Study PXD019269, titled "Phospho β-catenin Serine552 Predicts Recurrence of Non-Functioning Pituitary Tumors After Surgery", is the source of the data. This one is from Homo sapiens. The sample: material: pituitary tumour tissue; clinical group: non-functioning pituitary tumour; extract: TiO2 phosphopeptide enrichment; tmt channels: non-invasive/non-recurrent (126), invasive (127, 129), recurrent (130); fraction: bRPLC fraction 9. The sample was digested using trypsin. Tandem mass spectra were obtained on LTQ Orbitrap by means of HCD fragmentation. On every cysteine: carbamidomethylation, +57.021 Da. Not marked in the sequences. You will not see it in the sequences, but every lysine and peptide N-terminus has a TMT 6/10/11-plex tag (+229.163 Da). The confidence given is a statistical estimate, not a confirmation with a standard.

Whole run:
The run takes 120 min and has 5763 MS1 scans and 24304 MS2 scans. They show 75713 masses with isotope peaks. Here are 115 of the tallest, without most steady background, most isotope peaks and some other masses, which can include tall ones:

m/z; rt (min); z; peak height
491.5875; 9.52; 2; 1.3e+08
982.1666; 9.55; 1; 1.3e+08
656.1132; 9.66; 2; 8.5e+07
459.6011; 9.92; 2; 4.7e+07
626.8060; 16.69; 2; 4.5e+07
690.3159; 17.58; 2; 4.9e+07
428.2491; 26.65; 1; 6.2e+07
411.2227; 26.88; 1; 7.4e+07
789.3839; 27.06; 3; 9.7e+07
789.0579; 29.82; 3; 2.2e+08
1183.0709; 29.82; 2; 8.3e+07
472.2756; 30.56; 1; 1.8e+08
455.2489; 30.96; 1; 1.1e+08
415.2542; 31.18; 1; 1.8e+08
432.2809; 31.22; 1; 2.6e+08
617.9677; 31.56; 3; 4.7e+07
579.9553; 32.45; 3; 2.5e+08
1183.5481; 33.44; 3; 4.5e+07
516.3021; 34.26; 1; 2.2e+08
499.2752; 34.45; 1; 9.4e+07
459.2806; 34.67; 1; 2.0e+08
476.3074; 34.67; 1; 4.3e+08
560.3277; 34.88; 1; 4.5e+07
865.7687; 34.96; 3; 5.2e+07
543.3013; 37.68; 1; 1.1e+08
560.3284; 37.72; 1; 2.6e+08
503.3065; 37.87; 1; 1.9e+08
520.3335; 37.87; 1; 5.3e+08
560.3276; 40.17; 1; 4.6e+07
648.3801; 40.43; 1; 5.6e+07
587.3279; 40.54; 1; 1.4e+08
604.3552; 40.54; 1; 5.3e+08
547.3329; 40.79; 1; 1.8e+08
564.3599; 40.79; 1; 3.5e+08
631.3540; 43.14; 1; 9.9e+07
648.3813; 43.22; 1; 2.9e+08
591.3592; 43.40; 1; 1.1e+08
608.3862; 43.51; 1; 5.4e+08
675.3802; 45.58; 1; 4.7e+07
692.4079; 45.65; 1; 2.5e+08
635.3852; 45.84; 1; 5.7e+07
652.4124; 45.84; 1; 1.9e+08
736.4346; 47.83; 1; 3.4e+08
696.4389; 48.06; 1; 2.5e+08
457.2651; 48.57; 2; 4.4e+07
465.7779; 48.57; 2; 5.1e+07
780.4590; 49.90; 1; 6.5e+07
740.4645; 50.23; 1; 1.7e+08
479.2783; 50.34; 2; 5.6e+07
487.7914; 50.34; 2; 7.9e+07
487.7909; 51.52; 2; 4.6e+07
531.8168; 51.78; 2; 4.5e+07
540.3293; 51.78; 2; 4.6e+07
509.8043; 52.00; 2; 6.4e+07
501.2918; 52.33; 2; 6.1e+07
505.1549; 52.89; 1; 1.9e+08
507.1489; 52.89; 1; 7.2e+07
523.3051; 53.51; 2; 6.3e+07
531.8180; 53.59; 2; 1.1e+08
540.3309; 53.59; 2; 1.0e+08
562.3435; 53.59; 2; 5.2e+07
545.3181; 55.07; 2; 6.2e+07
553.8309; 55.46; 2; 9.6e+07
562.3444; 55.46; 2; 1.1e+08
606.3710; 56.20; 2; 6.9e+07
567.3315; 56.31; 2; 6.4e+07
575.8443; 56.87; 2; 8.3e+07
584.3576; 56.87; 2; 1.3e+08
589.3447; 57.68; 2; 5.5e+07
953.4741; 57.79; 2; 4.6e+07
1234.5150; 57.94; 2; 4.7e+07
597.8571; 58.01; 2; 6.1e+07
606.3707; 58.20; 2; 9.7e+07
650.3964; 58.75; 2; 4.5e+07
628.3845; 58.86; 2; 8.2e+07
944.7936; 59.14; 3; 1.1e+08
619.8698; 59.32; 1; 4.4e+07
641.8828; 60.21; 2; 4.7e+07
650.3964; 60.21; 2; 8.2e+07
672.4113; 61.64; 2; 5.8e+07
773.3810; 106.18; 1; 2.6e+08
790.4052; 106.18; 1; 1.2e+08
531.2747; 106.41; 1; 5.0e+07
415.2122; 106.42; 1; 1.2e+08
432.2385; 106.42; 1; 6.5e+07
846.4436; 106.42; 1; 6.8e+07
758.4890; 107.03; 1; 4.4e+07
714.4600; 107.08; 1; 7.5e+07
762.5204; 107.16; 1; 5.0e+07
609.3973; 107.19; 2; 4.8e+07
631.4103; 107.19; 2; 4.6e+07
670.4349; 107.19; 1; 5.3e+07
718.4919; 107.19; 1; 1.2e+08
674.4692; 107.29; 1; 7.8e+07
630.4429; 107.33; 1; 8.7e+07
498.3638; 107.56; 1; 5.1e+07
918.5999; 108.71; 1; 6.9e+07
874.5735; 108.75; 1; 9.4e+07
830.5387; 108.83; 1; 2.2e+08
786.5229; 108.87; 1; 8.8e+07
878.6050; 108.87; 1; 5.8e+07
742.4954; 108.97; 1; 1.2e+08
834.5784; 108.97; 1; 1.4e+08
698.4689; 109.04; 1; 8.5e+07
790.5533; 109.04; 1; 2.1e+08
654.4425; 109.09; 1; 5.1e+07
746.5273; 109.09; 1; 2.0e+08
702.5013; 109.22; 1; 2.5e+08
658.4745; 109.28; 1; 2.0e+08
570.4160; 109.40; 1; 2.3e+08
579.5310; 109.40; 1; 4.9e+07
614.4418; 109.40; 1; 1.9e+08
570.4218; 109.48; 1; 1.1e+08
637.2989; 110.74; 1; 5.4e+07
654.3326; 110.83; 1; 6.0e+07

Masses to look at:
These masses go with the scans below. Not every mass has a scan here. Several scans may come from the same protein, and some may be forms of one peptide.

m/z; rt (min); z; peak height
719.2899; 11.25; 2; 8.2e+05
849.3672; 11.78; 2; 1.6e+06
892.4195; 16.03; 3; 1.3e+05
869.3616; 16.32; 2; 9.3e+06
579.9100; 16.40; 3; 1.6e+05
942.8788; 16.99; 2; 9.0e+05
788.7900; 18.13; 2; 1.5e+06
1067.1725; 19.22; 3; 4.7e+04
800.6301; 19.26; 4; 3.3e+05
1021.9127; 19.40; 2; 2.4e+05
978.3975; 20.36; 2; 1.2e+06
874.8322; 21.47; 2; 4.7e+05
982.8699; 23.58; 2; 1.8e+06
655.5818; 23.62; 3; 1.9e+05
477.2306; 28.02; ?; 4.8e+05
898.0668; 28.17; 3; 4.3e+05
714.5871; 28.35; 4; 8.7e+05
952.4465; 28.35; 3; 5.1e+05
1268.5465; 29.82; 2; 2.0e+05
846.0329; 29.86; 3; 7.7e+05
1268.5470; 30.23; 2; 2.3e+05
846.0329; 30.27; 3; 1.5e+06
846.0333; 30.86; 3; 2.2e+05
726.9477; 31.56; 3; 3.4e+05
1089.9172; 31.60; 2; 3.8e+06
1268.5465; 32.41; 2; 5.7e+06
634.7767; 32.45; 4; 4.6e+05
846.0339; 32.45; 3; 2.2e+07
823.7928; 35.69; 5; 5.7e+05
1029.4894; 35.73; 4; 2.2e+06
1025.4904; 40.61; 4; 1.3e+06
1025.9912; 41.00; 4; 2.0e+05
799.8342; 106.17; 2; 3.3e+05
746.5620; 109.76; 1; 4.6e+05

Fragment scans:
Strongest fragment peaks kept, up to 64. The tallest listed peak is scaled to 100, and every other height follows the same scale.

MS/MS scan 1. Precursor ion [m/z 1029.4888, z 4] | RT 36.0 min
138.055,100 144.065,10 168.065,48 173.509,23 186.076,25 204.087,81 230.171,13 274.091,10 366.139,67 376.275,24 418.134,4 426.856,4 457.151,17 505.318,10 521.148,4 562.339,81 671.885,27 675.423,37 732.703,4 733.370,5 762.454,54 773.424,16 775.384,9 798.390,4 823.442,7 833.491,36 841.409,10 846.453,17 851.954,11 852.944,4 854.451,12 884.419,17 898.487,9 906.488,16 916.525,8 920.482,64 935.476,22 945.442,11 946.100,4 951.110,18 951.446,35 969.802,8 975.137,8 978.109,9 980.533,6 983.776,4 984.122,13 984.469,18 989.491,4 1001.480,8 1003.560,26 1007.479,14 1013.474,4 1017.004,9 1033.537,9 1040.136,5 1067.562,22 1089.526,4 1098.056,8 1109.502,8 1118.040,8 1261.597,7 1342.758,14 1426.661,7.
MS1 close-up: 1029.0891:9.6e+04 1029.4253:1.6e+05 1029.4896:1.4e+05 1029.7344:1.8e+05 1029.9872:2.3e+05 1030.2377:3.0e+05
Shortlist:
1) SSQGGSLPSEEKGHPQEESEES[Phospho]NVSM[Oxidation]ASLGEK, probability 0.45
2) SSQGGSLPSEEKGHPQEES[Phospho]EESNVSM[Oxidation]ASLGEK, probability 0.40
These differ only in where the modification sits.
Peak labels (first sequence): 562.339 (y_3), 920.482 (b_14 2+), 762.454 (y_5), 675.423 (y_4), 833.491 (y_6), 1003.560 (y_8-CH4SO), 376.275 (y_1), 1067.562 (y_8), 846.453 (b_7), 230.171 (cleaved tag), 851.954 (b_13 2+), 505.318 (y_2), 916.525 (y_7-CH4SO), 823.442 (b_12 2+), 1261.597 (b_20-NH3 2+), 980.533 (y_7), 733.370 (b_6), 983.776 (b_23 3+)

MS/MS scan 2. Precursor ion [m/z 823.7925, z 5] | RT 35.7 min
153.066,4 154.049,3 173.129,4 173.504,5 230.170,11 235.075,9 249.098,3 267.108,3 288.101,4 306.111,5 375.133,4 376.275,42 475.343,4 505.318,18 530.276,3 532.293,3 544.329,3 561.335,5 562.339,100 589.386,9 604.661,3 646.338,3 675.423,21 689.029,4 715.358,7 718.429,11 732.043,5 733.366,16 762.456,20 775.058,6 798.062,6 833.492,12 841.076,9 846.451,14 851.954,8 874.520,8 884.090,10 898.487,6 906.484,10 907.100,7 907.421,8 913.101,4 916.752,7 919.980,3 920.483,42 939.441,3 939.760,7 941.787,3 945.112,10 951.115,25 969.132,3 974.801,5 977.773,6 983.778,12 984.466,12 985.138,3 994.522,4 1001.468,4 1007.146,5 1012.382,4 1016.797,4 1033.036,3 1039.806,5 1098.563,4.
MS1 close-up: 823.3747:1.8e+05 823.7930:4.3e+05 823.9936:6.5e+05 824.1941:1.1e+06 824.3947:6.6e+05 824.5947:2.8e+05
Shortlist:
1) SSQGGSLPSEEKGHPQEESEESNVS[Phospho]M[Oxidation]ASLGEK, probability 0.35
2) SSQGGSLPSEEKGHPQEESEES[Phospho]NVSM[Oxidation]ASLGEK, probability 0.25
3) SSQGGSLPSEEKGHPQEES[Phospho]EESNVSM[Oxidation]ASLGEK, probability 0.25
These differ only in where the modification sits.
Peak labels (first sequence): 562.339 (y_3), 920.483 (b_14 2+), 376.275 (y_1), 675.423 (y_4), 762.456 (y_5), 505.318 (y_2), 733.366 (b_6), 846.451 (b_7), 833.492 (y_6), 230.170 (cleaved tag), 851.954 (b_13 2+), 715.358 (b_6-H2O), 775.058 (b_18 3+), 732.043 (b_17 3+), 306.111 (int(M[Oxidation]AS)), 689.029 (b_16 3+), 288.101 (int(M[Oxidation]AS-H2O)), 1033.036 (b_16 2+), 544.329 (y_3-H2O), 532.293 (b_3), 646.338 (b_5)

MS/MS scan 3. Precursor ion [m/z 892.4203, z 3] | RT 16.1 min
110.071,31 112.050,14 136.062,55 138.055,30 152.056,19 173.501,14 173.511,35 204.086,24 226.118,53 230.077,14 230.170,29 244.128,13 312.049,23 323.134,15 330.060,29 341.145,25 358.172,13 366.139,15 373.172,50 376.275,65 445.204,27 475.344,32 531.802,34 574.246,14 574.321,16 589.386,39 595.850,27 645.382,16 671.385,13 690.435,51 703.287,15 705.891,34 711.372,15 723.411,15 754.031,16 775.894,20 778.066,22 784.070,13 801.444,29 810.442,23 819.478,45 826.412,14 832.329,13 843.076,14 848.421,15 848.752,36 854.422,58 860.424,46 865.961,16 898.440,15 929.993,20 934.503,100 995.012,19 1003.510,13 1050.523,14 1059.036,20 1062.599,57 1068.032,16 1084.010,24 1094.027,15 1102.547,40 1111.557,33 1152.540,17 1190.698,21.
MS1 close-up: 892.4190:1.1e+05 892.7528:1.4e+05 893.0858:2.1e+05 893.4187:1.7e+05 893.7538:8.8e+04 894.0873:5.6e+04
Shortlist:
1) EKSSQESGEETGSQENHPQE, probability 0.50
Peak labels: 854.422 (b_12 2+), 373.172 (y_3), 110.071 (H immonium), 230.170 (cleaved tag), 574.321 (b_6 2+)

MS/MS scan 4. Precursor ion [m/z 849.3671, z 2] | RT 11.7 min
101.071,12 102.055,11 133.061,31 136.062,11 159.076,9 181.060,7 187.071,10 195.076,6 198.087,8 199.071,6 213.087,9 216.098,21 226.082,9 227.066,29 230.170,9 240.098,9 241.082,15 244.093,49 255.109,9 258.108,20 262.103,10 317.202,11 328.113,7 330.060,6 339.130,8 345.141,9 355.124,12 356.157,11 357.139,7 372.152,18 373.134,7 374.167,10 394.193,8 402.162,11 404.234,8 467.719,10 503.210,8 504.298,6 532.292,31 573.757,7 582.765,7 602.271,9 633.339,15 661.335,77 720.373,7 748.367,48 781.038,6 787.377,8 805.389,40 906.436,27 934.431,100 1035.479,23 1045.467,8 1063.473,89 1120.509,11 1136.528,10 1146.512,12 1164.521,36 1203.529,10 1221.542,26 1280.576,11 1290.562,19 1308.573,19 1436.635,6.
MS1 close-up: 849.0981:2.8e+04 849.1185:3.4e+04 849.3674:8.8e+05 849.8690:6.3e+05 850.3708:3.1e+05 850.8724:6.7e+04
Shortlist:
1) SSQESGEETGSQEN, probability 0.99
Peak labels: 934.431 (b_7), 1063.473 (b_8), 661.335 (b_4), 244.093 (y_2-H2O), 748.367 (b_5), 805.389 (b_6), 1164.521 (b_9), 133.061 (y_1), 532.292 (b_3), 906.436 (a_7), 1221.542 (b_10), 1035.479 (a_8), 216.098 (int(SQ)), 258.108 (int(QE)), 1308.573 (b_11), 1290.562 (b_11-H2O), 372.152 (y_3-H2O), 633.339 (a_4), 1146.512 (b_9-H2O), 101.071 (Q immonium), 317.202 (b_1), 402.162 (int(QESG)), 102.055 (E immonium), 1280.576 (a_11), 374.167 (int(TGSQ)), 262.103 (y_2), 1136.528 (a_9), 1203.529 (b_10-H2O), 187.071 (int(GE)), 230.170 (cleaved tag), 345.141 (int(SQE)), 240.098 (int(QE-H2O)), 159.076 (int(TG)), 198.087 (int(SQ-H2O)), 404.234 (b_2), 1045.467 (b_8-H2O), 787.377 (b_6-H2O), 373.134 (y_3-NH3), 720.373 (a_5), 1436.635 (b_12), 504.298 (a_3)

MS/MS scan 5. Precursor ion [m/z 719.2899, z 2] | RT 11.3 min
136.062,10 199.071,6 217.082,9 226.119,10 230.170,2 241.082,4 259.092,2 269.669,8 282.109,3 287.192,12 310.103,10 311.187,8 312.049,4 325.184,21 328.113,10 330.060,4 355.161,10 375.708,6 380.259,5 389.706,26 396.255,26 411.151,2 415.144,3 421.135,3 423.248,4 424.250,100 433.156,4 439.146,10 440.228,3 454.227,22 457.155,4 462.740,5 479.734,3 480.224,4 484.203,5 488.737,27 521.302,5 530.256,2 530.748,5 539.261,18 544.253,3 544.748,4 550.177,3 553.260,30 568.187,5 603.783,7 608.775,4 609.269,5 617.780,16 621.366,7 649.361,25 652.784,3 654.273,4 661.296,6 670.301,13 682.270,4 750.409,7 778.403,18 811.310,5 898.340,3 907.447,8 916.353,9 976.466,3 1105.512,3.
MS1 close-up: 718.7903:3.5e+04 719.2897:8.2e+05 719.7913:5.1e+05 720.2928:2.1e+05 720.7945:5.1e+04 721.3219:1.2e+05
Shortlist:
1) GHPQEES[Phospho]EES, probability 0.98
Peak labels: 424.250 (b_2), 553.260 (b_8-H3PO4 2+), 488.737 (b_7-H3PO4 2+), 396.255 (a_2), 389.706 (b_5 2+), 649.361 (b_4), 454.227 (b_6 2+), 778.403 (b_5), 617.780 (b_9-H3PO4 2+), 670.301 (precursor-H3PO4 2+), 287.192 (b_1), 355.161 (int(PQE)), 226.119 (int(PQ)), 916.353 (y_8-H3PO4), 217.082 (y_2-H2O), 907.447 (b_6), 750.409 (a_5), 621.366 (a_4), 484.203 (int(PQEE)), 521.302 (b_3), 241.082 (int(EE-H2O)), 433.156 (y_4-H3PO4), 1105.512 (b_8-H3PO4), 976.466 (b_7-H3PO4), 259.092 (int(EE)), 230.170 (cleaved tag)

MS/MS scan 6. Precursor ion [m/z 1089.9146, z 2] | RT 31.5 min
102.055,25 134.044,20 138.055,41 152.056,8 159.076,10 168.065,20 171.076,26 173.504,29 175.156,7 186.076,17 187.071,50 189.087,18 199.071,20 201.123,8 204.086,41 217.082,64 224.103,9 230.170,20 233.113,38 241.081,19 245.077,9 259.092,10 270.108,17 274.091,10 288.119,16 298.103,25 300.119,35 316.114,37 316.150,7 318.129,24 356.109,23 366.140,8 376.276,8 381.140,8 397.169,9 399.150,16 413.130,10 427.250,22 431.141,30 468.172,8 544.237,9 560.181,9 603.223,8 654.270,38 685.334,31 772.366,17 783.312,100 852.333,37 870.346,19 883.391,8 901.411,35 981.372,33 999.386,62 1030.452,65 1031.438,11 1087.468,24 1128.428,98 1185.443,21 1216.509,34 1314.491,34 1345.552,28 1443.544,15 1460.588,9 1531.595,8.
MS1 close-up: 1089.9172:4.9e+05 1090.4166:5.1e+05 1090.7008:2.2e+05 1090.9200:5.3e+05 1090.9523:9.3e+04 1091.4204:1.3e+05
Shortlist:
1) S[Phospho]QEESEEGEEDATSEVD, probability 0.99
Peak labels: 783.312 (b_4), 1128.428 (b_7), 1030.452 (b_7-H3PO4), 217.082 (int(ES)), 999.386 (b_6), 187.071 (int(EG)), 654.270 (b_3), 233.113 (y_2), 316.114 (int(EEG)), 852.333 (b_5-H2O), 901.411 (b_6-H3PO4), 300.119 (int(TSE-H2O)), 1314.491 (b_9), 1216.509 (b_9-H3PO4), 981.372 (b_6-H2O), 685.334 (b_4-H3PO4), 431.141 (int(GEED)), 1345.552 (b_10-H3PO4), 171.076 (int(TS-H2O)), 298.103 (int(EEG-H2O)), 102.055 (E immonium), 1087.468 (b_8-H3PO4), 318.129 (int(TSE)), 427.250 (b_2-H3PO4), 1185.443 (b_8), 199.071 (int(ES-H2O)), 230.170 (cleaved tag), 134.044 (y_1), 870.346 (b_5), 241.081 (int(EE-H2O)), 189.087 (int(TS)), 270.108 (int(DAT-H2O)), 772.366 (b_5-H3PO4), 288.119 (int(DAT)), 1443.544 (b_10), 159.076 (int(EG-CO)), 259.092 (int(EE)), 397.169 (b_1), 1460.588 (b_11-H3PO4), 245.077 (int(ED)), 316.150 (int(SEV))

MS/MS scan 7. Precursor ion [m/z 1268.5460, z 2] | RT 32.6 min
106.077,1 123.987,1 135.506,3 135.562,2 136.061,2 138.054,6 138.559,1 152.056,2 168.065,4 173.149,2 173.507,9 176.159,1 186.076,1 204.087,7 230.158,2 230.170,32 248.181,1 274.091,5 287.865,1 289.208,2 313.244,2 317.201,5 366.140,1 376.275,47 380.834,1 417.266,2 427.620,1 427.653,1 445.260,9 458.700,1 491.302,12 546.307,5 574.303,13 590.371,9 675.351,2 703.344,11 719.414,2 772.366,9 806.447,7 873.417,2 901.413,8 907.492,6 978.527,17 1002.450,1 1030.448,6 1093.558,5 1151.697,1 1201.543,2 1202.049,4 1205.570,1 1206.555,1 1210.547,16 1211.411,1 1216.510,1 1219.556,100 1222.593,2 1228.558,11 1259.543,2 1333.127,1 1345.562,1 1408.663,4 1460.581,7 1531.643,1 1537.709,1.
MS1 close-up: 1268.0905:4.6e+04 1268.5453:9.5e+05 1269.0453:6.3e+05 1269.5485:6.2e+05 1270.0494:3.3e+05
Shortlist:
1) SQEES[Phospho]EEGEEDATSEVDK, probability 0.99
Peak labels: 1219.556 (precursor-H3PO4 2+), 376.275 (y_1), 230.170 (cleaved tag), 978.527 (y_7), 574.303 (b_3), 491.302 (y_2), 703.344 (b_4), 445.260 (b_2), 772.366 (b_5-H3PO4), 590.371 (y_3), 901.413 (b_6-H3PO4), 806.447 (y_5), 1460.581 (b_11-H3PO4), 1030.448 (b_7-H3PO4), 907.492 (y_6), 546.307 (a_3), 317.201 (b_1), 1093.558 (y_8), 1408.663 (y_11), 675.351 (a_4), 719.414 (y_4), 1259.543 (precursor-H2O 2+), 1222.593 (y_9), 289.208 (a_1), 417.266 (a_2), 1345.562 (b_10-H3PO4), 1216.510 (b_9-H3PO4), 1205.570 (y_9-NH3), 1537.709 (y_12)

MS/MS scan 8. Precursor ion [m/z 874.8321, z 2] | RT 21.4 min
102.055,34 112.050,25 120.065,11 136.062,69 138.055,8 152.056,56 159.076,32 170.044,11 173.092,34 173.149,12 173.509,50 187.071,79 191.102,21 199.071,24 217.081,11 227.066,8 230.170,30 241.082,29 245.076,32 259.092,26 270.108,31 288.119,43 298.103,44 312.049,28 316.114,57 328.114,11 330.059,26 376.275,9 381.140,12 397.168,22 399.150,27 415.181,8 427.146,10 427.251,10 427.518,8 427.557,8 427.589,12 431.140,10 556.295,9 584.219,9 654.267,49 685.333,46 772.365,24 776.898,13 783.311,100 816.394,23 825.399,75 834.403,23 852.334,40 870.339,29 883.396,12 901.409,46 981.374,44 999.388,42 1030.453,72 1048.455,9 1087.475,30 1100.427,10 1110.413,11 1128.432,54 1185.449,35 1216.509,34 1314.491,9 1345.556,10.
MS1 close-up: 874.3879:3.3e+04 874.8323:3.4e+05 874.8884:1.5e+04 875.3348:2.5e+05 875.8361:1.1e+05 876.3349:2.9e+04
Compared with scan 6, the neutral mass is about 430.16 Da lighter. The peaks in common include that scan's b_1, b_3, b_4, b_5, b_6, b_7, b_8 and b_9.
Shortlist:
1) S[Phospho]QEESEEGEEDAT, probability 0.99
Peak labels: 783.311 (b_4), 187.071 (int(EG)), 1030.453 (b_7-H3PO4), 316.114 (int(EEG)), 1128.432 (b_7), 654.267 (b_3), 685.333 (b_4-H3PO4), 901.409 (b_6-H3PO4), 298.103 (int(EEG-H2O)), 981.374 (b_6-H2O), 288.119 (y_3-H2O), 999.388 (b_6), 852.334 (b_5-H2O), 1185.449 (b_8), 1216.509 (b_9-H3PO4), 102.055 (y_1-H2O), 173.092 (y_2-H2O), 159.076 (int(EG-CO)), 245.076 (int(ED)), 1087.475 (b_8-H3PO4), 230.170 (cleaved tag), 241.082 (int(EE-H2O)), 870.339 (b_5), 259.092 (int(EE)), 199.071 (int(ES-H2O)), 772.365 (b_5-H3PO4), 397.168 (b_1), 191.102 (y_2), 120.065 (y_1), 1110.413 (b_7-H2O), 217.081 (int(ES)), 431.140 (int(GEED)), 1100.427 (a_7), 427.251 (b_2-H3PO4), 1345.556 (b_10-H3PO4), 1314.491 (b_9), 556.295 (b_3-H3PO4), 227.066 (int(ED-H2O))

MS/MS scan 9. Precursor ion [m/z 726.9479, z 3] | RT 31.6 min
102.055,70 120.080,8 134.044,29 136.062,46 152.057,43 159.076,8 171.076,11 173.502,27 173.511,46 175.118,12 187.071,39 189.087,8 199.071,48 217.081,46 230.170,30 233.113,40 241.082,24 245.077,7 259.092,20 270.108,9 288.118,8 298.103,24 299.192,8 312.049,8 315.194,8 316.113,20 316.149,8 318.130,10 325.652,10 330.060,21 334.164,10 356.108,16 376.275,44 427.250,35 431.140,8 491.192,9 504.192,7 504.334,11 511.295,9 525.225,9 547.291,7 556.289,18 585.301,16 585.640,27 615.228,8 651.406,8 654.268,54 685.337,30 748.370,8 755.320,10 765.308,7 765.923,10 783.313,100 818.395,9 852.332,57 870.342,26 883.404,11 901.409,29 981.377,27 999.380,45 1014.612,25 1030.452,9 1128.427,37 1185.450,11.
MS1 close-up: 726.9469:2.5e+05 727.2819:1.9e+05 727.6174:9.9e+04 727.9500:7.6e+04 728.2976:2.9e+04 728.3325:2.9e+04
The same neutral mass as scan 6, at another charge and at about the same time. The peaks in common include scan 6's b_3, b_4, b_5, b_6, b_7, b_8, y_1 and y_2.
Shortlist:
1) S[Phospho]QEESEEGEEDATSEVD, probability 0.99
Peak labels: 783.313 (b_4), 102.055 (E immonium), 852.332 (b_5-H2O), 654.268 (b_3), 999.380 (b_6), 233.113 (y_2), 1128.427 (b_7), 427.250 (b_2-H3PO4), 230.170 (cleaved tag), 685.337 (b_4-H3PO4), 901.409 (b_6-H3PO4), 134.044 (y_1), 981.377 (b_6-H2O), 870.342 (b_5), 298.103 (int(EEG-H2O)), 316.113 (int(EEG)), 556.289 (b_3-H3PO4), 1185.450 (b_8), 318.130 (int(TSE)), 755.320 (a_4), 1030.452 (b_7-H3PO4), 270.108 (int(DAT-H2O)), 525.225 (b_2), 431.140 (int(GEED)), 288.118 (int(DAT)), 316.149 (int(SEV)), 765.308 (b_4-H2O)

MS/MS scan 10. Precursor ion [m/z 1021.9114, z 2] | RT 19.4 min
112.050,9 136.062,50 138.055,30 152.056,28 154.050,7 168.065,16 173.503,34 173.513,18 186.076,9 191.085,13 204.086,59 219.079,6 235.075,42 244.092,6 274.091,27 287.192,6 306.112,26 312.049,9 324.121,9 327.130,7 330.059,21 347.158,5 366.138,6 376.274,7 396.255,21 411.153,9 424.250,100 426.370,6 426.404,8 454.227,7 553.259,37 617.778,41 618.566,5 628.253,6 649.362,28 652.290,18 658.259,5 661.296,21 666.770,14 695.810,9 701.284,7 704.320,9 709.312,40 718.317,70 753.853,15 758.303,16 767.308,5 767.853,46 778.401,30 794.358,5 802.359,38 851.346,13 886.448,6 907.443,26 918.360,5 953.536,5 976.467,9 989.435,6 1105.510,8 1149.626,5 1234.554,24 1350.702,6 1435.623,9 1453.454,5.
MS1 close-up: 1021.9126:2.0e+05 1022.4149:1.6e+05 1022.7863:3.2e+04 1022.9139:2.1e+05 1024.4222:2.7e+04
Against scan 5, this peptide measures about 605.24 Da heavier. Recurring here: scan 5's b_1, b_2, b_4, b_5 and b_6.
Shortlist:
1) GHPQEES[Phospho]EESNVSM[Oxidation]AS, probability 0.99
Peak labels: 424.250 (b_2), 718.317 (b_11-H3PO4 2+), 767.853 (b_12-H3PO4 2+), 235.075 (int(SM[Oxidation])), 617.778 (b_9-H3PO4 2+), 553.259 (b_8-H3PO4 2+), 778.401 (b_5), 649.362 (b_4), 306.112 (y_3-H2O), 907.443 (b_6), 1234.554 (b_9-H3PO4), 396.255 (a_2), 661.296 (b_10-H3PO4 2+), 758.303 (b_11-H2O 2+), 666.770 (b_9 2+), 191.085 (int(M[Oxidation]A-CO)), 851.346 (b_13-H2O 2+), 1435.623 (b_11-H3PO4), 976.467 (b_7-H3PO4), 324.121 (y_3), 411.153 (y_4), 1105.510 (b_8-H3PO4), 701.284 (b_10-H2O 2+), 287.192 (b_1), 219.079 (int(M[Oxidation]A)), 767.308 (b_11 2+), 347.158 (y_4-CH4SO), 658.259 (b_9-NH3 2+)

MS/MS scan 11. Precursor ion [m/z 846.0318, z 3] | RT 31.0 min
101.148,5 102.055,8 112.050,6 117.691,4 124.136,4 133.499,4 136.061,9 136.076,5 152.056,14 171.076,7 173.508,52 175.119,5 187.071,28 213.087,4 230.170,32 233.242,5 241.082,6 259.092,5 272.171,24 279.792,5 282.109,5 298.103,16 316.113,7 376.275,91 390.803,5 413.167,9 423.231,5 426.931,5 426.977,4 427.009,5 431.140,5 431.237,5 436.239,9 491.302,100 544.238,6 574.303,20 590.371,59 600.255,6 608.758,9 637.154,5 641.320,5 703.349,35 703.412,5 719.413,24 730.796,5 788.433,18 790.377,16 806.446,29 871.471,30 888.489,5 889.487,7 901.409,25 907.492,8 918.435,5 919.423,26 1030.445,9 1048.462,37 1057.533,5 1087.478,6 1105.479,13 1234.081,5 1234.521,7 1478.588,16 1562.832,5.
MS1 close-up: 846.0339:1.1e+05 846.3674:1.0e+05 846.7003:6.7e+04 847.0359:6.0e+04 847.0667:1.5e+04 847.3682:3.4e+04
The same neutral mass as scan 7, in a different charge state, but 2 min earlier. A modification may sit on another residue here, which would move the fragments between the two sites. The peaks in common include that scan's b_3, b_4, y_1, y_2, y_3, y_4 and y_5.
Shortlist:
1) SQEESEEGEEDAT[Phospho]SEVDK, probability 0.60
2) SQEESEEGEEDATS[Phospho]EVDK, probability 0.40
These differ only in where the modification sits.
Peak labels (first sequence): 491.302 (y_2), 376.275 (y_1), 590.371 (y_3), 1048.462 (b_7), 703.349 (b_4), 230.170 (cleaved tag), 806.446 (y_5), 187.071 (int(EG)), 919.423 (b_6), 901.409 (b_6-H2O), 719.413 (y_4), 574.303 (b_3), 788.433 (y_5-H2O), 1478.588 (b_11), 790.377 (b_5), 298.103 (int(EEG-H2O)), 1105.479 (b_8), 1030.445 (b_7-H2O), 102.055 (E immonium), 1234.521 (b_9), 316.113 (int(EEG)), 889.487 (y_6-H3PO4), 1087.478 (b_8-H2O), 241.082 (int(EE-H2O)), 431.140 (int(GEED)), 259.092 (int(EE))

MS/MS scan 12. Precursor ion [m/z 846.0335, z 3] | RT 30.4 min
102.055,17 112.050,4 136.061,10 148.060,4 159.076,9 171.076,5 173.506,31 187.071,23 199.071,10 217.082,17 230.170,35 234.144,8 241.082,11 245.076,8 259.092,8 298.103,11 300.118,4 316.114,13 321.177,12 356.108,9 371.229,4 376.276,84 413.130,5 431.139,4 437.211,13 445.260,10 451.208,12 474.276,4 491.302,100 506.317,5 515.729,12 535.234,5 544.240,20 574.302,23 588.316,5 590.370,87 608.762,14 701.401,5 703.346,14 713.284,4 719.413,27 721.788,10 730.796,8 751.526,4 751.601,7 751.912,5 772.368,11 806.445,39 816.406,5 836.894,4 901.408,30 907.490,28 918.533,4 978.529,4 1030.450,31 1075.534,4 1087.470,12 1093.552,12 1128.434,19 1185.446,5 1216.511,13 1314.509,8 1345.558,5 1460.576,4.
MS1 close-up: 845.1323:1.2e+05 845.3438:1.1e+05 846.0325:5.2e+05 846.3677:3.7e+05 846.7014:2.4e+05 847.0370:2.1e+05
The same neutral mass as scan 7, at another charge, but 2 min earlier. Recurring here: that scan's y_1, y_2, y_3, y_4, y_5, y_6, y_7 and y_8.
Shortlist:
1) SQEES[Phospho]EEGEEDATSEVDK, probability 0.99
Peak labels: 491.302 (y_2), 590.370 (y_3), 376.276 (y_1), 806.445 (y_5), 230.170 (cleaved tag), 1030.450 (b_7-H3PO4), 901.408 (b_6-H3PO4), 907.490 (y_6), 719.413 (y_4), 574.302 (b_3), 187.071 (int(EG)), 1128.434 (b_7), 102.055 (E immonium), 217.082 (int(SE)), 703.346 (b_4), 316.114 (int(EEG)), 1216.511 (b_9-H3PO4), 1087.470 (b_8-H3PO4), 1093.552 (y_8), 772.368 (b_5-H3PO4), 298.103 (int(EEG-H2O)), 241.082 (int(EE-H2O)), 445.260 (b_2), 199.071 (int(SE-H2O)), 159.076 (int(EG-CO)), 245.076 (int(ED)), 259.092 (int(EE)), 1345.558 (b_10-H3PO4), 701.401 (y_4-H2O), 1185.446 (b_8), 474.276 (y_2-NH3), 978.529 (y_7), 1460.576 (b_11-H3PO4), 431.139 (int(GEED))

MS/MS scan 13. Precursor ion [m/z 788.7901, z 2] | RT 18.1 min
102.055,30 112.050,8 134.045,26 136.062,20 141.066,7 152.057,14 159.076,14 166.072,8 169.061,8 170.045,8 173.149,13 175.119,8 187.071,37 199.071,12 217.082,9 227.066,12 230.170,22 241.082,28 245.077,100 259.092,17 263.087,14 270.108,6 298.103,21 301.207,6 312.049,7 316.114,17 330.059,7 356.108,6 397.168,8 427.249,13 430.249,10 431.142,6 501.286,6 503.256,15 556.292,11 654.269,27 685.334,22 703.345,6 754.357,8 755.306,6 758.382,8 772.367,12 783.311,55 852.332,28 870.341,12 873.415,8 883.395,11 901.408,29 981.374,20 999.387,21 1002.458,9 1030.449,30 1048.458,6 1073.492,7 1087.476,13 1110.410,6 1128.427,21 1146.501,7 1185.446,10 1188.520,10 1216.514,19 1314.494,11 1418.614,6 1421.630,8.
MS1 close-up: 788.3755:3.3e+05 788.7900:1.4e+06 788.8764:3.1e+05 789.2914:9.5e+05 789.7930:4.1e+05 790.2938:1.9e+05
Against scan 8, this peptide measures about 172.08 Da lighter. The peaks in common include that scan's b_1, b_3, b_4, b_5, b_6, b_7, b_8 and b_9.
Shortlist:
1) S[Phospho]QEESEEGEED, probability 0.99
Peak labels: 245.077 (y_2-H2O), 783.311 (b_4), 187.071 (int(EG)), 102.055 (E immonium), 1030.449 (b_7-H3PO4), 901.408 (b_6-H3PO4), 241.082 (int(EE-H2O)), 852.332 (b_5-H2O), 654.269 (b_3), 134.045 (y_1), 685.334 (b_4-H3PO4), 230.170 (cleaved tag), 1128.427 (b_7), 999.387 (b_6), 298.103 (int(EEG-H2O)), 981.374 (b_6-H2O), 1216.514 (b_9-H3PO4), 259.092 (int(EE)), 316.114 (int(EEG)), 263.087 (y_2), 159.076 (int(EG-CO)), 1087.476 (b_8-H3PO4), 427.249 (b_2-H3PO4), 772.367 (b_5-H3PO4), 199.071 (int(ES-H2O)), 870.341 (b_5), 556.292 (b_3-H3PO4), 1314.494 (b_9), 1185.446 (b_8), 217.082 (int(ES)), 397.168 (b_1), 169.061 (int(EG-H2O)), 431.142 (y_4-H2O), 1110.410 (b_7-H2O)

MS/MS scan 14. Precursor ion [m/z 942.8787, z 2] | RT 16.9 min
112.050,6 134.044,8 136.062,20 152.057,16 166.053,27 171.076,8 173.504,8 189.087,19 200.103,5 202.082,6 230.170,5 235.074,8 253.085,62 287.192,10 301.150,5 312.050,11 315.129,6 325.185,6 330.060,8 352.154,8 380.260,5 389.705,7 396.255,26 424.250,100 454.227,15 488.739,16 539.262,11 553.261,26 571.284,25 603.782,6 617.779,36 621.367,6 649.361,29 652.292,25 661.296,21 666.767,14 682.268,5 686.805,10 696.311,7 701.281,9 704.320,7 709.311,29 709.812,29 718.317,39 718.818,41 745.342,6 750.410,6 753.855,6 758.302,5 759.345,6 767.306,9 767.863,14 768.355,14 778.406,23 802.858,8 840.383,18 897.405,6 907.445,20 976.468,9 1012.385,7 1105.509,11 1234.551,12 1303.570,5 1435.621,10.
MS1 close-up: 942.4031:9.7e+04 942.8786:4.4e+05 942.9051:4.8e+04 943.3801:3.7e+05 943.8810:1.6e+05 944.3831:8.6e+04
Against scan 10, this peptide measures about 158.07 Da lighter. The peaks in common include that scan's b_1, b_2, b_4, b_5, b_6, b_9 2+ and b_11 2+. Shifted by that mass: that scan's y_3 to 166.053 (y_1 here), y_4 to 253.085 (y_2 here).
Shortlist:
1) GHPQEES[Phospho]EESNVSM[Oxidation], probability 0.99
Peak labels: 424.250 (b_2), 253.085 (y_2), 718.818 (b_11-H3PO4 2+ 13C), 718.317 (b_11-H3PO4 2+), 617.779 (b_9-H3PO4 2+), 649.361 (b_4), 166.053 (y_1), 396.255 (a_2), 553.261 (b_8-H3PO4 2+), 778.406 (b_5), 661.296 (b_10-H3PO4 2+), 907.445 (b_6), 189.087 (y_2-CH4SO), 488.739 (b_7-H3PO4 2+), 666.767 (b_9 2+), 1234.551 (b_9-H3PO4), 1105.509 (b_8-H3PO4), 287.192 (b_1), 1435.621 (b_11-H3PO4), 701.281 (b_10-H2O 2+), 767.306 (b_11 2+), 976.468 (b_7-H3PO4), 235.074 (y_2-H2O), 352.154 (y_3), 750.410 (a_5), 621.367 (a_4), 202.082 (int(SN)), 301.150 (int(SNV)), 682.268 (y_6), 230.170 (cleaved tag), 758.302 (b_11-H2O 2+)

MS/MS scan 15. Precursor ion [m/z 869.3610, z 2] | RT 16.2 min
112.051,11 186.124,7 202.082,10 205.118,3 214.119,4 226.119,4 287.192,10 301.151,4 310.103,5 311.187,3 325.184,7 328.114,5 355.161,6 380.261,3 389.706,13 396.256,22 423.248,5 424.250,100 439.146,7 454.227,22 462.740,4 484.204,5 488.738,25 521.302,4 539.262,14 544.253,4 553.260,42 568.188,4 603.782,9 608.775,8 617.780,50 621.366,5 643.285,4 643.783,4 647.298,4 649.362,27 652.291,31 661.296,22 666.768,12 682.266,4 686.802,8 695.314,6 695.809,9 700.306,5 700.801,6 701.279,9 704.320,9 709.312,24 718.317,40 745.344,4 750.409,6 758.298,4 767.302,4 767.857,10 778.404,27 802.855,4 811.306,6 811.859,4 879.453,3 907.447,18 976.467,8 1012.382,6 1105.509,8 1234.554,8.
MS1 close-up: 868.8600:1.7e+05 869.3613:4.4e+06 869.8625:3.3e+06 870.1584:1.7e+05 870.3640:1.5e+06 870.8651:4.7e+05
Relative to scan 5, this peptide measures about 300.14 Da heavier. Recurring here: that scan's b_1, b_2, b_3, b_4, b_5, b_6 and b_6 2+.
Shortlist:
1) GHPQEES[Phospho]EESNVS, probability 0.99
Peak labels: 424.250 (b_2), 617.780 (b_9-H3PO4 2+), 553.260 (b_8-H3PO4 2+), 718.317 (b_11-H3PO4 2+), 778.404 (b_5), 649.362 (b_4), 488.738 (b_7-H3PO4 2+), 661.296 (b_10-H3PO4 2+), 396.256 (a_2), 454.227 (b_6 2+), 907.447 (b_6), 666.768 (b_9 2+), 767.857 (b_12-H3PO4 2+), 202.082 (int(SN)), 287.192 (b_1), 701.279 (b_10-H2O 2+), 1105.509 (b_8-H3PO4), 1234.554 (b_9-H3PO4), 976.467 (b_7-H3PO4), 186.124 (int(NV-CO)), 750.409 (a_5), 355.161 (int(PQE)), 621.366 (a_4), 484.204 (int(PQEE)), 226.119 (int(PQ)), 301.151 (y_3-H2O), 758.298 (b_11-H2O 2+), 521.302 (b_3), 214.119 (int(NV)), 767.302 (b_11 2+), 205.118 (y_2), 879.453 (a_6)

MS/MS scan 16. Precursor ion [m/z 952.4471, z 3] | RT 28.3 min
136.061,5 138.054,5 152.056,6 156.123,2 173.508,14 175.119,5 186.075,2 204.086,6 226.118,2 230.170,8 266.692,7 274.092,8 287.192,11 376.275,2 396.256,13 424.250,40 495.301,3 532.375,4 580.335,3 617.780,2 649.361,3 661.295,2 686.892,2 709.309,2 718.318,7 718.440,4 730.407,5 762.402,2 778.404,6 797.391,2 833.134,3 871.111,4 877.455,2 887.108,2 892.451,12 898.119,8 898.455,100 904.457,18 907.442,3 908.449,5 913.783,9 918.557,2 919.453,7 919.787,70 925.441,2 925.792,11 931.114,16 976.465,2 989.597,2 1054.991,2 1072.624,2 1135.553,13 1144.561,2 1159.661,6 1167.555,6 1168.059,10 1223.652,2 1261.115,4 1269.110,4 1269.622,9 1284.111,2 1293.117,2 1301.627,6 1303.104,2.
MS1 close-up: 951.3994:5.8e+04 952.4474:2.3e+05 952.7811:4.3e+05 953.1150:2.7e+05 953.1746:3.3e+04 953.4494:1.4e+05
Against scan 10, the neutral mass is about 812.51 Da heavier. Shared peaks include scan 10's b_1, b_2, b_4, b_5 and b_6. Moved by the same mass: scan 10's y_4 to 1223.652 (y_9 here).
Shortlist:
1) GHPQEES[Phospho]EESNVSM[Oxidation]ASLGEKR, probability 0.95
Peak labels: 919.787 (precursor-H3PO4 3+), 424.250 (b_2), 931.114 (precursor-CH4SO 3+), 396.256 (a_2), 287.192 (b_1), 1168.059 (y_19-H3PO4 2+ 13C), 230.170 (cleaved tag), 718.318 (b_11-H3PO4 2+), 266.692 (y_2 2+), 778.404 (b_5), 1159.661 (y_9-CH4SO), 1167.555 (y_19-H3PO4 2+), 730.407 (y_12-CH4SO 2+), 175.119 (y_1), 532.375 (y_2), 718.440 (y_4), 649.361 (b_4), 495.301 (y_7 2+), 907.442 (b_6), 617.780 (b_9-H3PO4 2+), 918.557 (y_6), 989.597 (y_7), 762.402 (y_12 2+), 661.295 (b_10-H3PO4 2+), 976.465 (b_7-H3PO4), 1054.991 (y_17-H3PO4 2+), 1223.652 (y_9), 1072.624 (y_8-CH4SO)

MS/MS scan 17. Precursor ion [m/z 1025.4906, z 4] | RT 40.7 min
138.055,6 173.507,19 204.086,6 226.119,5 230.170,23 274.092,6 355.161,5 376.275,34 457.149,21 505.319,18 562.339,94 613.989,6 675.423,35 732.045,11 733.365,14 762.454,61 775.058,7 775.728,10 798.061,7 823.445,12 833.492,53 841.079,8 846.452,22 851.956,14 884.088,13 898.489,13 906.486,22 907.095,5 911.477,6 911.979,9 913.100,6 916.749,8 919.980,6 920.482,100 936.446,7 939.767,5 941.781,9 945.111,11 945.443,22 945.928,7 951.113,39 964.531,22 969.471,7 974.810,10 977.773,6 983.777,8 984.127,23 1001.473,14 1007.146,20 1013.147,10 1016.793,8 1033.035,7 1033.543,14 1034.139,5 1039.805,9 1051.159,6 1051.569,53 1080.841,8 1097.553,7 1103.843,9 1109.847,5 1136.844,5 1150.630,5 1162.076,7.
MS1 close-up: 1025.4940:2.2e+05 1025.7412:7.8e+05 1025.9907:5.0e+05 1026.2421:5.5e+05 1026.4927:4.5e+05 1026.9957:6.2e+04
Shortlist:
1) SSQGGSLPSEEKGHPQEESEES[Phospho]NVSMASLGEK, probability 0.50
2) SSQGGSLPSEEKGHPQEES[Phospho]EESNVSMASLGEK, probability 0.45
These differ only in where the modification sits.
Peak labels (first sequence): 920.482 (b_14 2+), 562.339 (y_3), 762.454 (y_5), 1051.569 (y_8), 833.492 (y_6), 675.423 (y_4), 376.275 (y_1), 230.170 (cleaved tag), 964.531 (y_7), 846.452 (b_7), 505.319 (y_2), 1033.543 (y_8-H2O), 733.365 (b_6), 851.956 (b_13 2+), 823.445 (b_12 2+), 732.045 (b_17 3+), 911.979 (b_14-NH3 2+), 1016.793 (b_24 3+), 983.777 (b_23 3+), 1033.035 (b_16 2+), 775.058 (b_18 3+), 1097.553 (b_17 2+), 1162.076 (b_18 2+), 911.477 (b_14-H2O 2+), 613.989 (b_14 3+), 355.161 (int(PQE)), 226.119 (int(PQ)), 1150.630 (y_9)

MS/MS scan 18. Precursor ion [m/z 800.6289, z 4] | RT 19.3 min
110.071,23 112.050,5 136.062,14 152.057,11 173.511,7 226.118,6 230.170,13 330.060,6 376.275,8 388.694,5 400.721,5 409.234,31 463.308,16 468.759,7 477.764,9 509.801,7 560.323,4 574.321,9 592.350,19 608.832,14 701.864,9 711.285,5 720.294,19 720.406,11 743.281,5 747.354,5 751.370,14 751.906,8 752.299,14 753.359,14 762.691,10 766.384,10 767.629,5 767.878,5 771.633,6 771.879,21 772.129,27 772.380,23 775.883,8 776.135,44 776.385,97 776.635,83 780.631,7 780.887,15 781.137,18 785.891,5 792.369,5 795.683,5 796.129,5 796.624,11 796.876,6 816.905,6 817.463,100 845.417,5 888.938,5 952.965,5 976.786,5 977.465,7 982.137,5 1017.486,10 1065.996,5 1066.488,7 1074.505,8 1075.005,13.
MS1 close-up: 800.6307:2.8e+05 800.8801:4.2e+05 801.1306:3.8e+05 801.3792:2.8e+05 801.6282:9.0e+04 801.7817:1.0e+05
Shortlist:
1) EKSSQES[Phospho]GEETGSQENHPQESK, probability 0.95
Peak labels: 817.463 (y_5), 776.385 (precursor-H3PO4 4+ 13C), 776.635 (precursor-H3PO4 4+ 13C2), 776.135 (precursor-H3PO4 4+), 409.234 (y_5 2+), 110.071 (H immonium), 592.350 (y_3), 463.308 (y_2), 608.832 (b_7-H3PO4 2+), 1075.005 (b_16-H3PO4 2+ 13C), 230.170 (cleaved tag), 720.406 (y_4), 1017.486 (b_15-H3PO4 2+), 766.384 (b_10-H3PO4 2+), 701.864 (b_9-H3PO4 2+), 574.321 (b_6 2+), 477.764 (y_6 2+), 376.275 (y_1), 1074.505 (b_16-H3PO4 2+), 509.801 (b_5 2+), 468.759 (y_6-H2O 2+), 816.905 (b_11-H3PO4 2+), 226.118 (int(PQ)), 785.891 (y_12 2+), 888.938 (b_13-H3PO4 2+), 400.721 (y_5-NH3 2+), 952.965 (b_14-H3PO4 2+), 845.417 (b_12-H3PO4 2+), 796.129 (precursor-H2O 4+)

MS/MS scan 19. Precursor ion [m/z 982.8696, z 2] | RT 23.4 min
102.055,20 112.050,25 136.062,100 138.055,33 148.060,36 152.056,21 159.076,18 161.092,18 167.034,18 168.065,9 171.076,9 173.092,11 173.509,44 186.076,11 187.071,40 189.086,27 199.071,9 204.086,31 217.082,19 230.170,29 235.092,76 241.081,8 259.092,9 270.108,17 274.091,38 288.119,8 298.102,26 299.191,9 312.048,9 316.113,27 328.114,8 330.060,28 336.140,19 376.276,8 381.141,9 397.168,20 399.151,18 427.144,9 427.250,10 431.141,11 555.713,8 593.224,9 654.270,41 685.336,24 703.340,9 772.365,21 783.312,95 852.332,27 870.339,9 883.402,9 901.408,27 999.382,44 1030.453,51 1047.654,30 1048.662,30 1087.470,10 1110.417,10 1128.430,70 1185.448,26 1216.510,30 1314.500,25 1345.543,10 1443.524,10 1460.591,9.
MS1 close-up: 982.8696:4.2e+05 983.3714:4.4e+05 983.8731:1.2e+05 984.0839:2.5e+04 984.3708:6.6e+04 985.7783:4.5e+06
Compared with scan 6, the neutral mass is about 214.09 Da lighter. Shared peaks include that scan's b_3, b_4, b_5, b_6, b_7, b_8, b_9 and b_10.
Shortlist:
1) S[Phospho]QEESEEGEEDATSE, probability 0.99
Peak labels: 783.312 (b_4), 235.092 (y_2), 1128.430 (b_7), 1030.453 (b_7-H3PO4), 999.382 (b_6), 654.270 (b_3), 187.071 (int(EG)), 148.060 (y_1), 1216.510 (b_9-H3PO4), 230.170 (cleaved tag), 852.332 (b_5-H2O), 901.408 (b_6-H3PO4), 189.086 (int(TS)), 316.113 (int(EEG)), 298.102 (int(EEG-H2O)), 1185.448 (b_8), 1314.500 (b_9), 685.336 (b_4-H3PO4), 772.365 (b_5-H3PO4), 397.168 (b_1), 102.055 (E immonium), 217.082 (y_2-H2O), 336.140 (y_3), 159.076 (int(EG-CO)), 161.092 (int(TS-CO)), 270.108 (int(DAT-H2O)), 431.141 (int(GEED)), 173.092 (int(AT)), 1443.524 (b_10), 1087.470 (b_8-H3PO4), 427.250 (b_2-H3PO4), 1110.417 (b_7-H2O), 870.339 (b_5), 259.092 (int(EE)), 1460.591 (b_11-H3PO4), 171.076 (int(TS-H2O)), 241.081 (int(EE-H2O)), 288.119 (int(DAT))

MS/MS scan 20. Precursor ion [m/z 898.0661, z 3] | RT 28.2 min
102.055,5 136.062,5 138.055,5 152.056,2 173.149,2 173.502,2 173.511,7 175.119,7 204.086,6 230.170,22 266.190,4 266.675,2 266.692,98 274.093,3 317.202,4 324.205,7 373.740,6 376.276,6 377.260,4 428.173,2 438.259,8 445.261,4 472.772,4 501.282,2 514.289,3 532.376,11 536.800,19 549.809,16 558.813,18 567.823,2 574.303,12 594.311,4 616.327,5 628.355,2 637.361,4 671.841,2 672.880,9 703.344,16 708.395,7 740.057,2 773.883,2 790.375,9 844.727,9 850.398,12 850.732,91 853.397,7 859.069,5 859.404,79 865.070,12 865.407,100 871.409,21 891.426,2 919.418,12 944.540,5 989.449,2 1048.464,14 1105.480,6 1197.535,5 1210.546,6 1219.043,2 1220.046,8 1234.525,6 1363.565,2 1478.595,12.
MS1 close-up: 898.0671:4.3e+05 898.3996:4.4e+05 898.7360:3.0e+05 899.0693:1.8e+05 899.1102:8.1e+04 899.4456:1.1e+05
Relative to scan 12, this peptide measures about 156.10 Da heavier. Recurring here: scan 12's b_2, b_3 and b_4. Shifted by that mass: scan 12's y_1 to 532.376 (y_2 here).
Shortlist:
1) SQEESEEGEEDATS[Phospho]EVDKR, probability 0.98
Peak labels: 865.407 (precursor-H3PO4 3+), 266.692 (y_2 2+), 230.170 (cleaved tag), 558.813 (y_8-H3PO4 2+), 703.344 (b_4), 1048.464 (b_7), 1478.595 (b_11), 574.303 (b_3), 919.418 (b_6), 532.376 (y_2), 790.375 (b_5), 438.259 (y_5 2+), 175.119 (y_1), 324.205 (y_3 2+), 1234.525 (b_9), 1210.546 (b_18-H3PO4 2+), 1105.480 (b_8), 373.740 (y_4 2+), 102.055 (E immonium), 944.540 (y_6-H3PO4), 616.327 (y_9-H3PO4 2+), 472.772 (y_6-H3PO4 2+), 317.202 (b_1), 445.261 (b_2), 1363.565 (b_10), 773.883 (y_12-H3PO4 2+), 891.426 (a_6)

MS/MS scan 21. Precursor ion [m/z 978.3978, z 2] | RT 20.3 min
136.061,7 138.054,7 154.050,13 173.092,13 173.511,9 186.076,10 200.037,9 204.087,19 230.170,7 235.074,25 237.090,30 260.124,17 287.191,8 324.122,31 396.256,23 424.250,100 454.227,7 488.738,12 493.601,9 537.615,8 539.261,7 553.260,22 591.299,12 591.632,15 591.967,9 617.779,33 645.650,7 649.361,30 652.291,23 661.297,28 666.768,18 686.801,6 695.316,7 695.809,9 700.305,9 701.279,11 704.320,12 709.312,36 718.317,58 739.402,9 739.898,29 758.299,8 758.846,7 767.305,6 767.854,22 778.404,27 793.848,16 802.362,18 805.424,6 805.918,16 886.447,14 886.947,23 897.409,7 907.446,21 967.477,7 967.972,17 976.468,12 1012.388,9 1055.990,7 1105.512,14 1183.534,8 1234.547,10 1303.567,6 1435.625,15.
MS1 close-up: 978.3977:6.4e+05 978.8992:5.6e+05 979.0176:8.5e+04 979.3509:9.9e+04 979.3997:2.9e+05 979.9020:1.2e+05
Compared with scan 14, the neutral mass is about 71.04 Da heavier. The peaks in common include scan 14's b_1, b_2, b_4, b_5, b_6, b_9 2+ and b_11 2+. Shifted by that mass: scan 14's y_1 to 237.090 (y_2 here), y_2 to 324.122 (y_3 here).
Shortlist:
1) GHPQEES[Phospho]EESNVSM[Oxidation]A, probability 0.99
Peak labels: 424.250 (b_2), 718.317 (b_11-H3PO4 2+), 617.779 (b_9-H3PO4 2+), 324.122 (y_3), 237.090 (y_2), 649.361 (b_4), 661.297 (b_10-H3PO4 2+), 778.404 (b_5), 235.074 (int(SM[Oxidation])), 396.256 (a_2), 553.260 (b_8-H3PO4 2+), 767.854 (b_12-H3PO4 2+), 907.446 (b_6), 666.768 (b_9 2+), 260.124 (y_3-CH4SO), 1435.625 (b_11-H3PO4), 1105.512 (b_8-H3PO4), 173.092 (y_2-CH4SO), 976.468 (b_7-H3PO4), 488.738 (b_7-H3PO4 2+), 701.279 (b_10-H2O 2+), 1234.547 (b_9-H3PO4), 758.299 (b_11-H2O 2+), 287.191 (b_1), 230.170 (cleaved tag), 767.305 (b_11 2+)

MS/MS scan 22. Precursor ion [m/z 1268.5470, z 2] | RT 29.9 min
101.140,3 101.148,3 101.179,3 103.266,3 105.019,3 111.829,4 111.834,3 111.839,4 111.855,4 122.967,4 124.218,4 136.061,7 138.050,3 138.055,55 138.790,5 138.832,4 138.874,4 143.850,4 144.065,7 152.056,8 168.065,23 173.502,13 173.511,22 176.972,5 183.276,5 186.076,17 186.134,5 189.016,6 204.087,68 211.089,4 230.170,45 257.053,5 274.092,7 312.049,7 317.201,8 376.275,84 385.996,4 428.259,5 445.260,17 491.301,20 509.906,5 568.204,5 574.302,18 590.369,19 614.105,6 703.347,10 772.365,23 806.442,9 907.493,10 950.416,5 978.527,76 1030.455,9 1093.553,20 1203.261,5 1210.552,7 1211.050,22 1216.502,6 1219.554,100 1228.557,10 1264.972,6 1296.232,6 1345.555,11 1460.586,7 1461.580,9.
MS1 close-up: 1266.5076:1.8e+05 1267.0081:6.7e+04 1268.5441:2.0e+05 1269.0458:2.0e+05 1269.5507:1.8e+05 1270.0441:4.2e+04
Same neutral mass as scan 12, at another charge. Shared peaks include scan 12's b_4, y_1, y_2, y_3, y_5, y_6, y_7 and y_8.
Shortlist:
1) SQEES[Phospho]EEGEEDATSEVDK, probability 0.99
Peak labels: 1219.554 (precursor-H3PO4 2+), 376.275 (y_1), 978.527 (y_7), 230.170 (cleaved tag), 772.365 (b_5-H3PO4), 1093.553 (y_8), 491.301 (y_2), 590.369 (y_3), 574.302 (b_3), 445.260 (b_2), 1345.555 (b_10-H3PO4), 907.493 (y_6), 703.347 (b_4), 1030.455 (b_7-H3PO4), 806.442 (y_5), 1461.580 (b_11-H3PO4 13C), 317.201 (b_1), 1460.586 (b_11-H3PO4), 1216.502 (b_9-H3PO4)

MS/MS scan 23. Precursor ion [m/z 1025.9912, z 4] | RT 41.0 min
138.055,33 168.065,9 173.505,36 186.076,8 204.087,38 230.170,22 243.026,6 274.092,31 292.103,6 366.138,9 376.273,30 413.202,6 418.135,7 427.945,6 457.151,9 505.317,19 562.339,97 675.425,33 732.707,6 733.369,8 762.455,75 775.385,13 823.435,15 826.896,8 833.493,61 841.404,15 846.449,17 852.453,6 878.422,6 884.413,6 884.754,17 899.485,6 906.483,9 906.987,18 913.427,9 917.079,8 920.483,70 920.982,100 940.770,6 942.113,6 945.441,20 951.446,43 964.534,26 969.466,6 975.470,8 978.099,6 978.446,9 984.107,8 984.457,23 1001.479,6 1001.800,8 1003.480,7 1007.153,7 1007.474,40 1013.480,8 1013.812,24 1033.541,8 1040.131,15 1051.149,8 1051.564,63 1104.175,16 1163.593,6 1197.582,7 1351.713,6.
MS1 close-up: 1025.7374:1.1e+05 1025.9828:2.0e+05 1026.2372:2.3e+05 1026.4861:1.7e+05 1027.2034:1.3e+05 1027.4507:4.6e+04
Shortlist:
1) SSQGGSLPSEEKGHPQEES[Phospho]EESNVSMASLGEK selected as M+2, probability 0.65
2) SSQGGSLPSEEKGHPQEESEES[Phospho]NVSMASLGEK selected as M+2, probability 0.20
These differ only in where the modification sits.
Peak labels (first sequence): 920.982 (b_14 2+ 13C), 562.339 (y_3), 762.455 (y_5), 920.483 (b_14 2+), 1051.564 (y_8), 833.493 (y_6), 675.425 (y_4), 376.273 (y_1), 964.534 (y_7), 230.170 (cleaved tag), 505.317 (y_2), 846.449 (b_7), 823.435 (b_12 2+), 733.369 (b_6), 1351.713 (y_11)

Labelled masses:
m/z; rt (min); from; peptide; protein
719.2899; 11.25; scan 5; GHPQEES[Phospho]EES; CHGB
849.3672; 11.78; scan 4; SSQESGEETGSQEN; CHGB
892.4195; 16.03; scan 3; EKSSQESGEETGSQENHPQE (uncertain); CHGB, if the peptide is right
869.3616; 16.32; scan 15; GHPQEES[Phospho]EESNVS; CHGB
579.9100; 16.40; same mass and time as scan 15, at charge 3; GHPQEES[Phospho]EESNVS; CHGB
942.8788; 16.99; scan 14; GHPQEES[Phospho]EESNVSM[Oxidation]; CHGB
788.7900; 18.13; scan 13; S[Phospho]QEESEEGEED; CHGB
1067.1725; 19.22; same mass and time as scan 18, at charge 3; EKSSQES[Phospho]GEETGSQENHPQESK; CHGB
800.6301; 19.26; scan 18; EKSSQES[Phospho]GEETGSQENHPQESK; CHGB
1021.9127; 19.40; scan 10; GHPQEES[Phospho]EESNVSM[Oxidation]AS; CHGB
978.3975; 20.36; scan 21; GHPQEES[Phospho]EESNVSM[Oxidation]A; CHGB
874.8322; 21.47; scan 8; S[Phospho]QEESEEGEEDAT; CHGB
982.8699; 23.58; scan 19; S[Phospho]QEESEEGEEDATSE; CHGB
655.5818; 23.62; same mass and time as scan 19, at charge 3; S[Phospho]QEESEEGEEDATSE; CHGB
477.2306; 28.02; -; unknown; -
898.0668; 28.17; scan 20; SQEESEEGEEDATS[Phospho]EVDKR; CHGB
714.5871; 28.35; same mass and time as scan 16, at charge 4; GHPQEES[Phospho]EESNVSM[Oxidation]ASLGEKR; CHGB
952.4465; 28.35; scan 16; GHPQEES[Phospho]EESNVSM[Oxidation]ASLGEKR; CHGB
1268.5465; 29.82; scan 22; SQEES[Phospho]EEGEEDATSEVDK; CHGB
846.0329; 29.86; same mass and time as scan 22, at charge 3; SQEES[Phospho]EEGEEDATSEVDK; CHGB
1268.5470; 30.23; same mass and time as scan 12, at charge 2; SQEES[Phospho]EEGEEDATSEVDK; CHGB
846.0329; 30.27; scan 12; SQEES[Phospho]EEGEEDATSEVDK; CHGB
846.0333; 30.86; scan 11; SQEESEEGEEDAT[Phospho]SEVDK (site uncertain); CHGB
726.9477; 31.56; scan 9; S[Phospho]QEESEEGEEDATSEVD; CHGB
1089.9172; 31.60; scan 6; S[Phospho]QEESEEGEEDATSEVD; CHGB
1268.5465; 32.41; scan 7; SQEES[Phospho]EEGEEDATSEVDK; CHGB
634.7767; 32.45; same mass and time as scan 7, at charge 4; SQEES[Phospho]EEGEEDATSEVDK; CHGB
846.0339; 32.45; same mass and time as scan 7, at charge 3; SQEES[Phospho]EEGEEDATSEVDK; CHGB
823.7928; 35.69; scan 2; SSQGGSLPSEEKGHPQEESEESNVS[Phospho]M[Oxidation]ASLGEK (site uncertain); CHGB
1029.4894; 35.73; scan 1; SSQGGSLPSEEKGHPQEESEES[Phospho]NVSM[Oxidation]ASLGEK (site uncertain); CHGB
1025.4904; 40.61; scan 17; SSQGGSLPSEEKGHPQEESEES[Phospho]NVSMASLGEK (site uncertain); CHGB
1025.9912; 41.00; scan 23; SSQGGSLPSEEKGHPQEES[Phospho]EESNVSMASLGEK selected as M+2 (site uncertain); CHGB
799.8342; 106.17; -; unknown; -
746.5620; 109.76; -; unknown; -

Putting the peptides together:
- Scans 1, 2, 4, 5, 6, 7, 8, 9, 10, 11, 12, 13, 14, 15, 16, 17, 18, 19, 20, 21, 22 and 23: 15 peptides of Secretogranin-1 (CHGB, P05060). These scans cover residues 233-254, 259-277 and 293-325 of its 677 residues. Scan 3 may belong here too.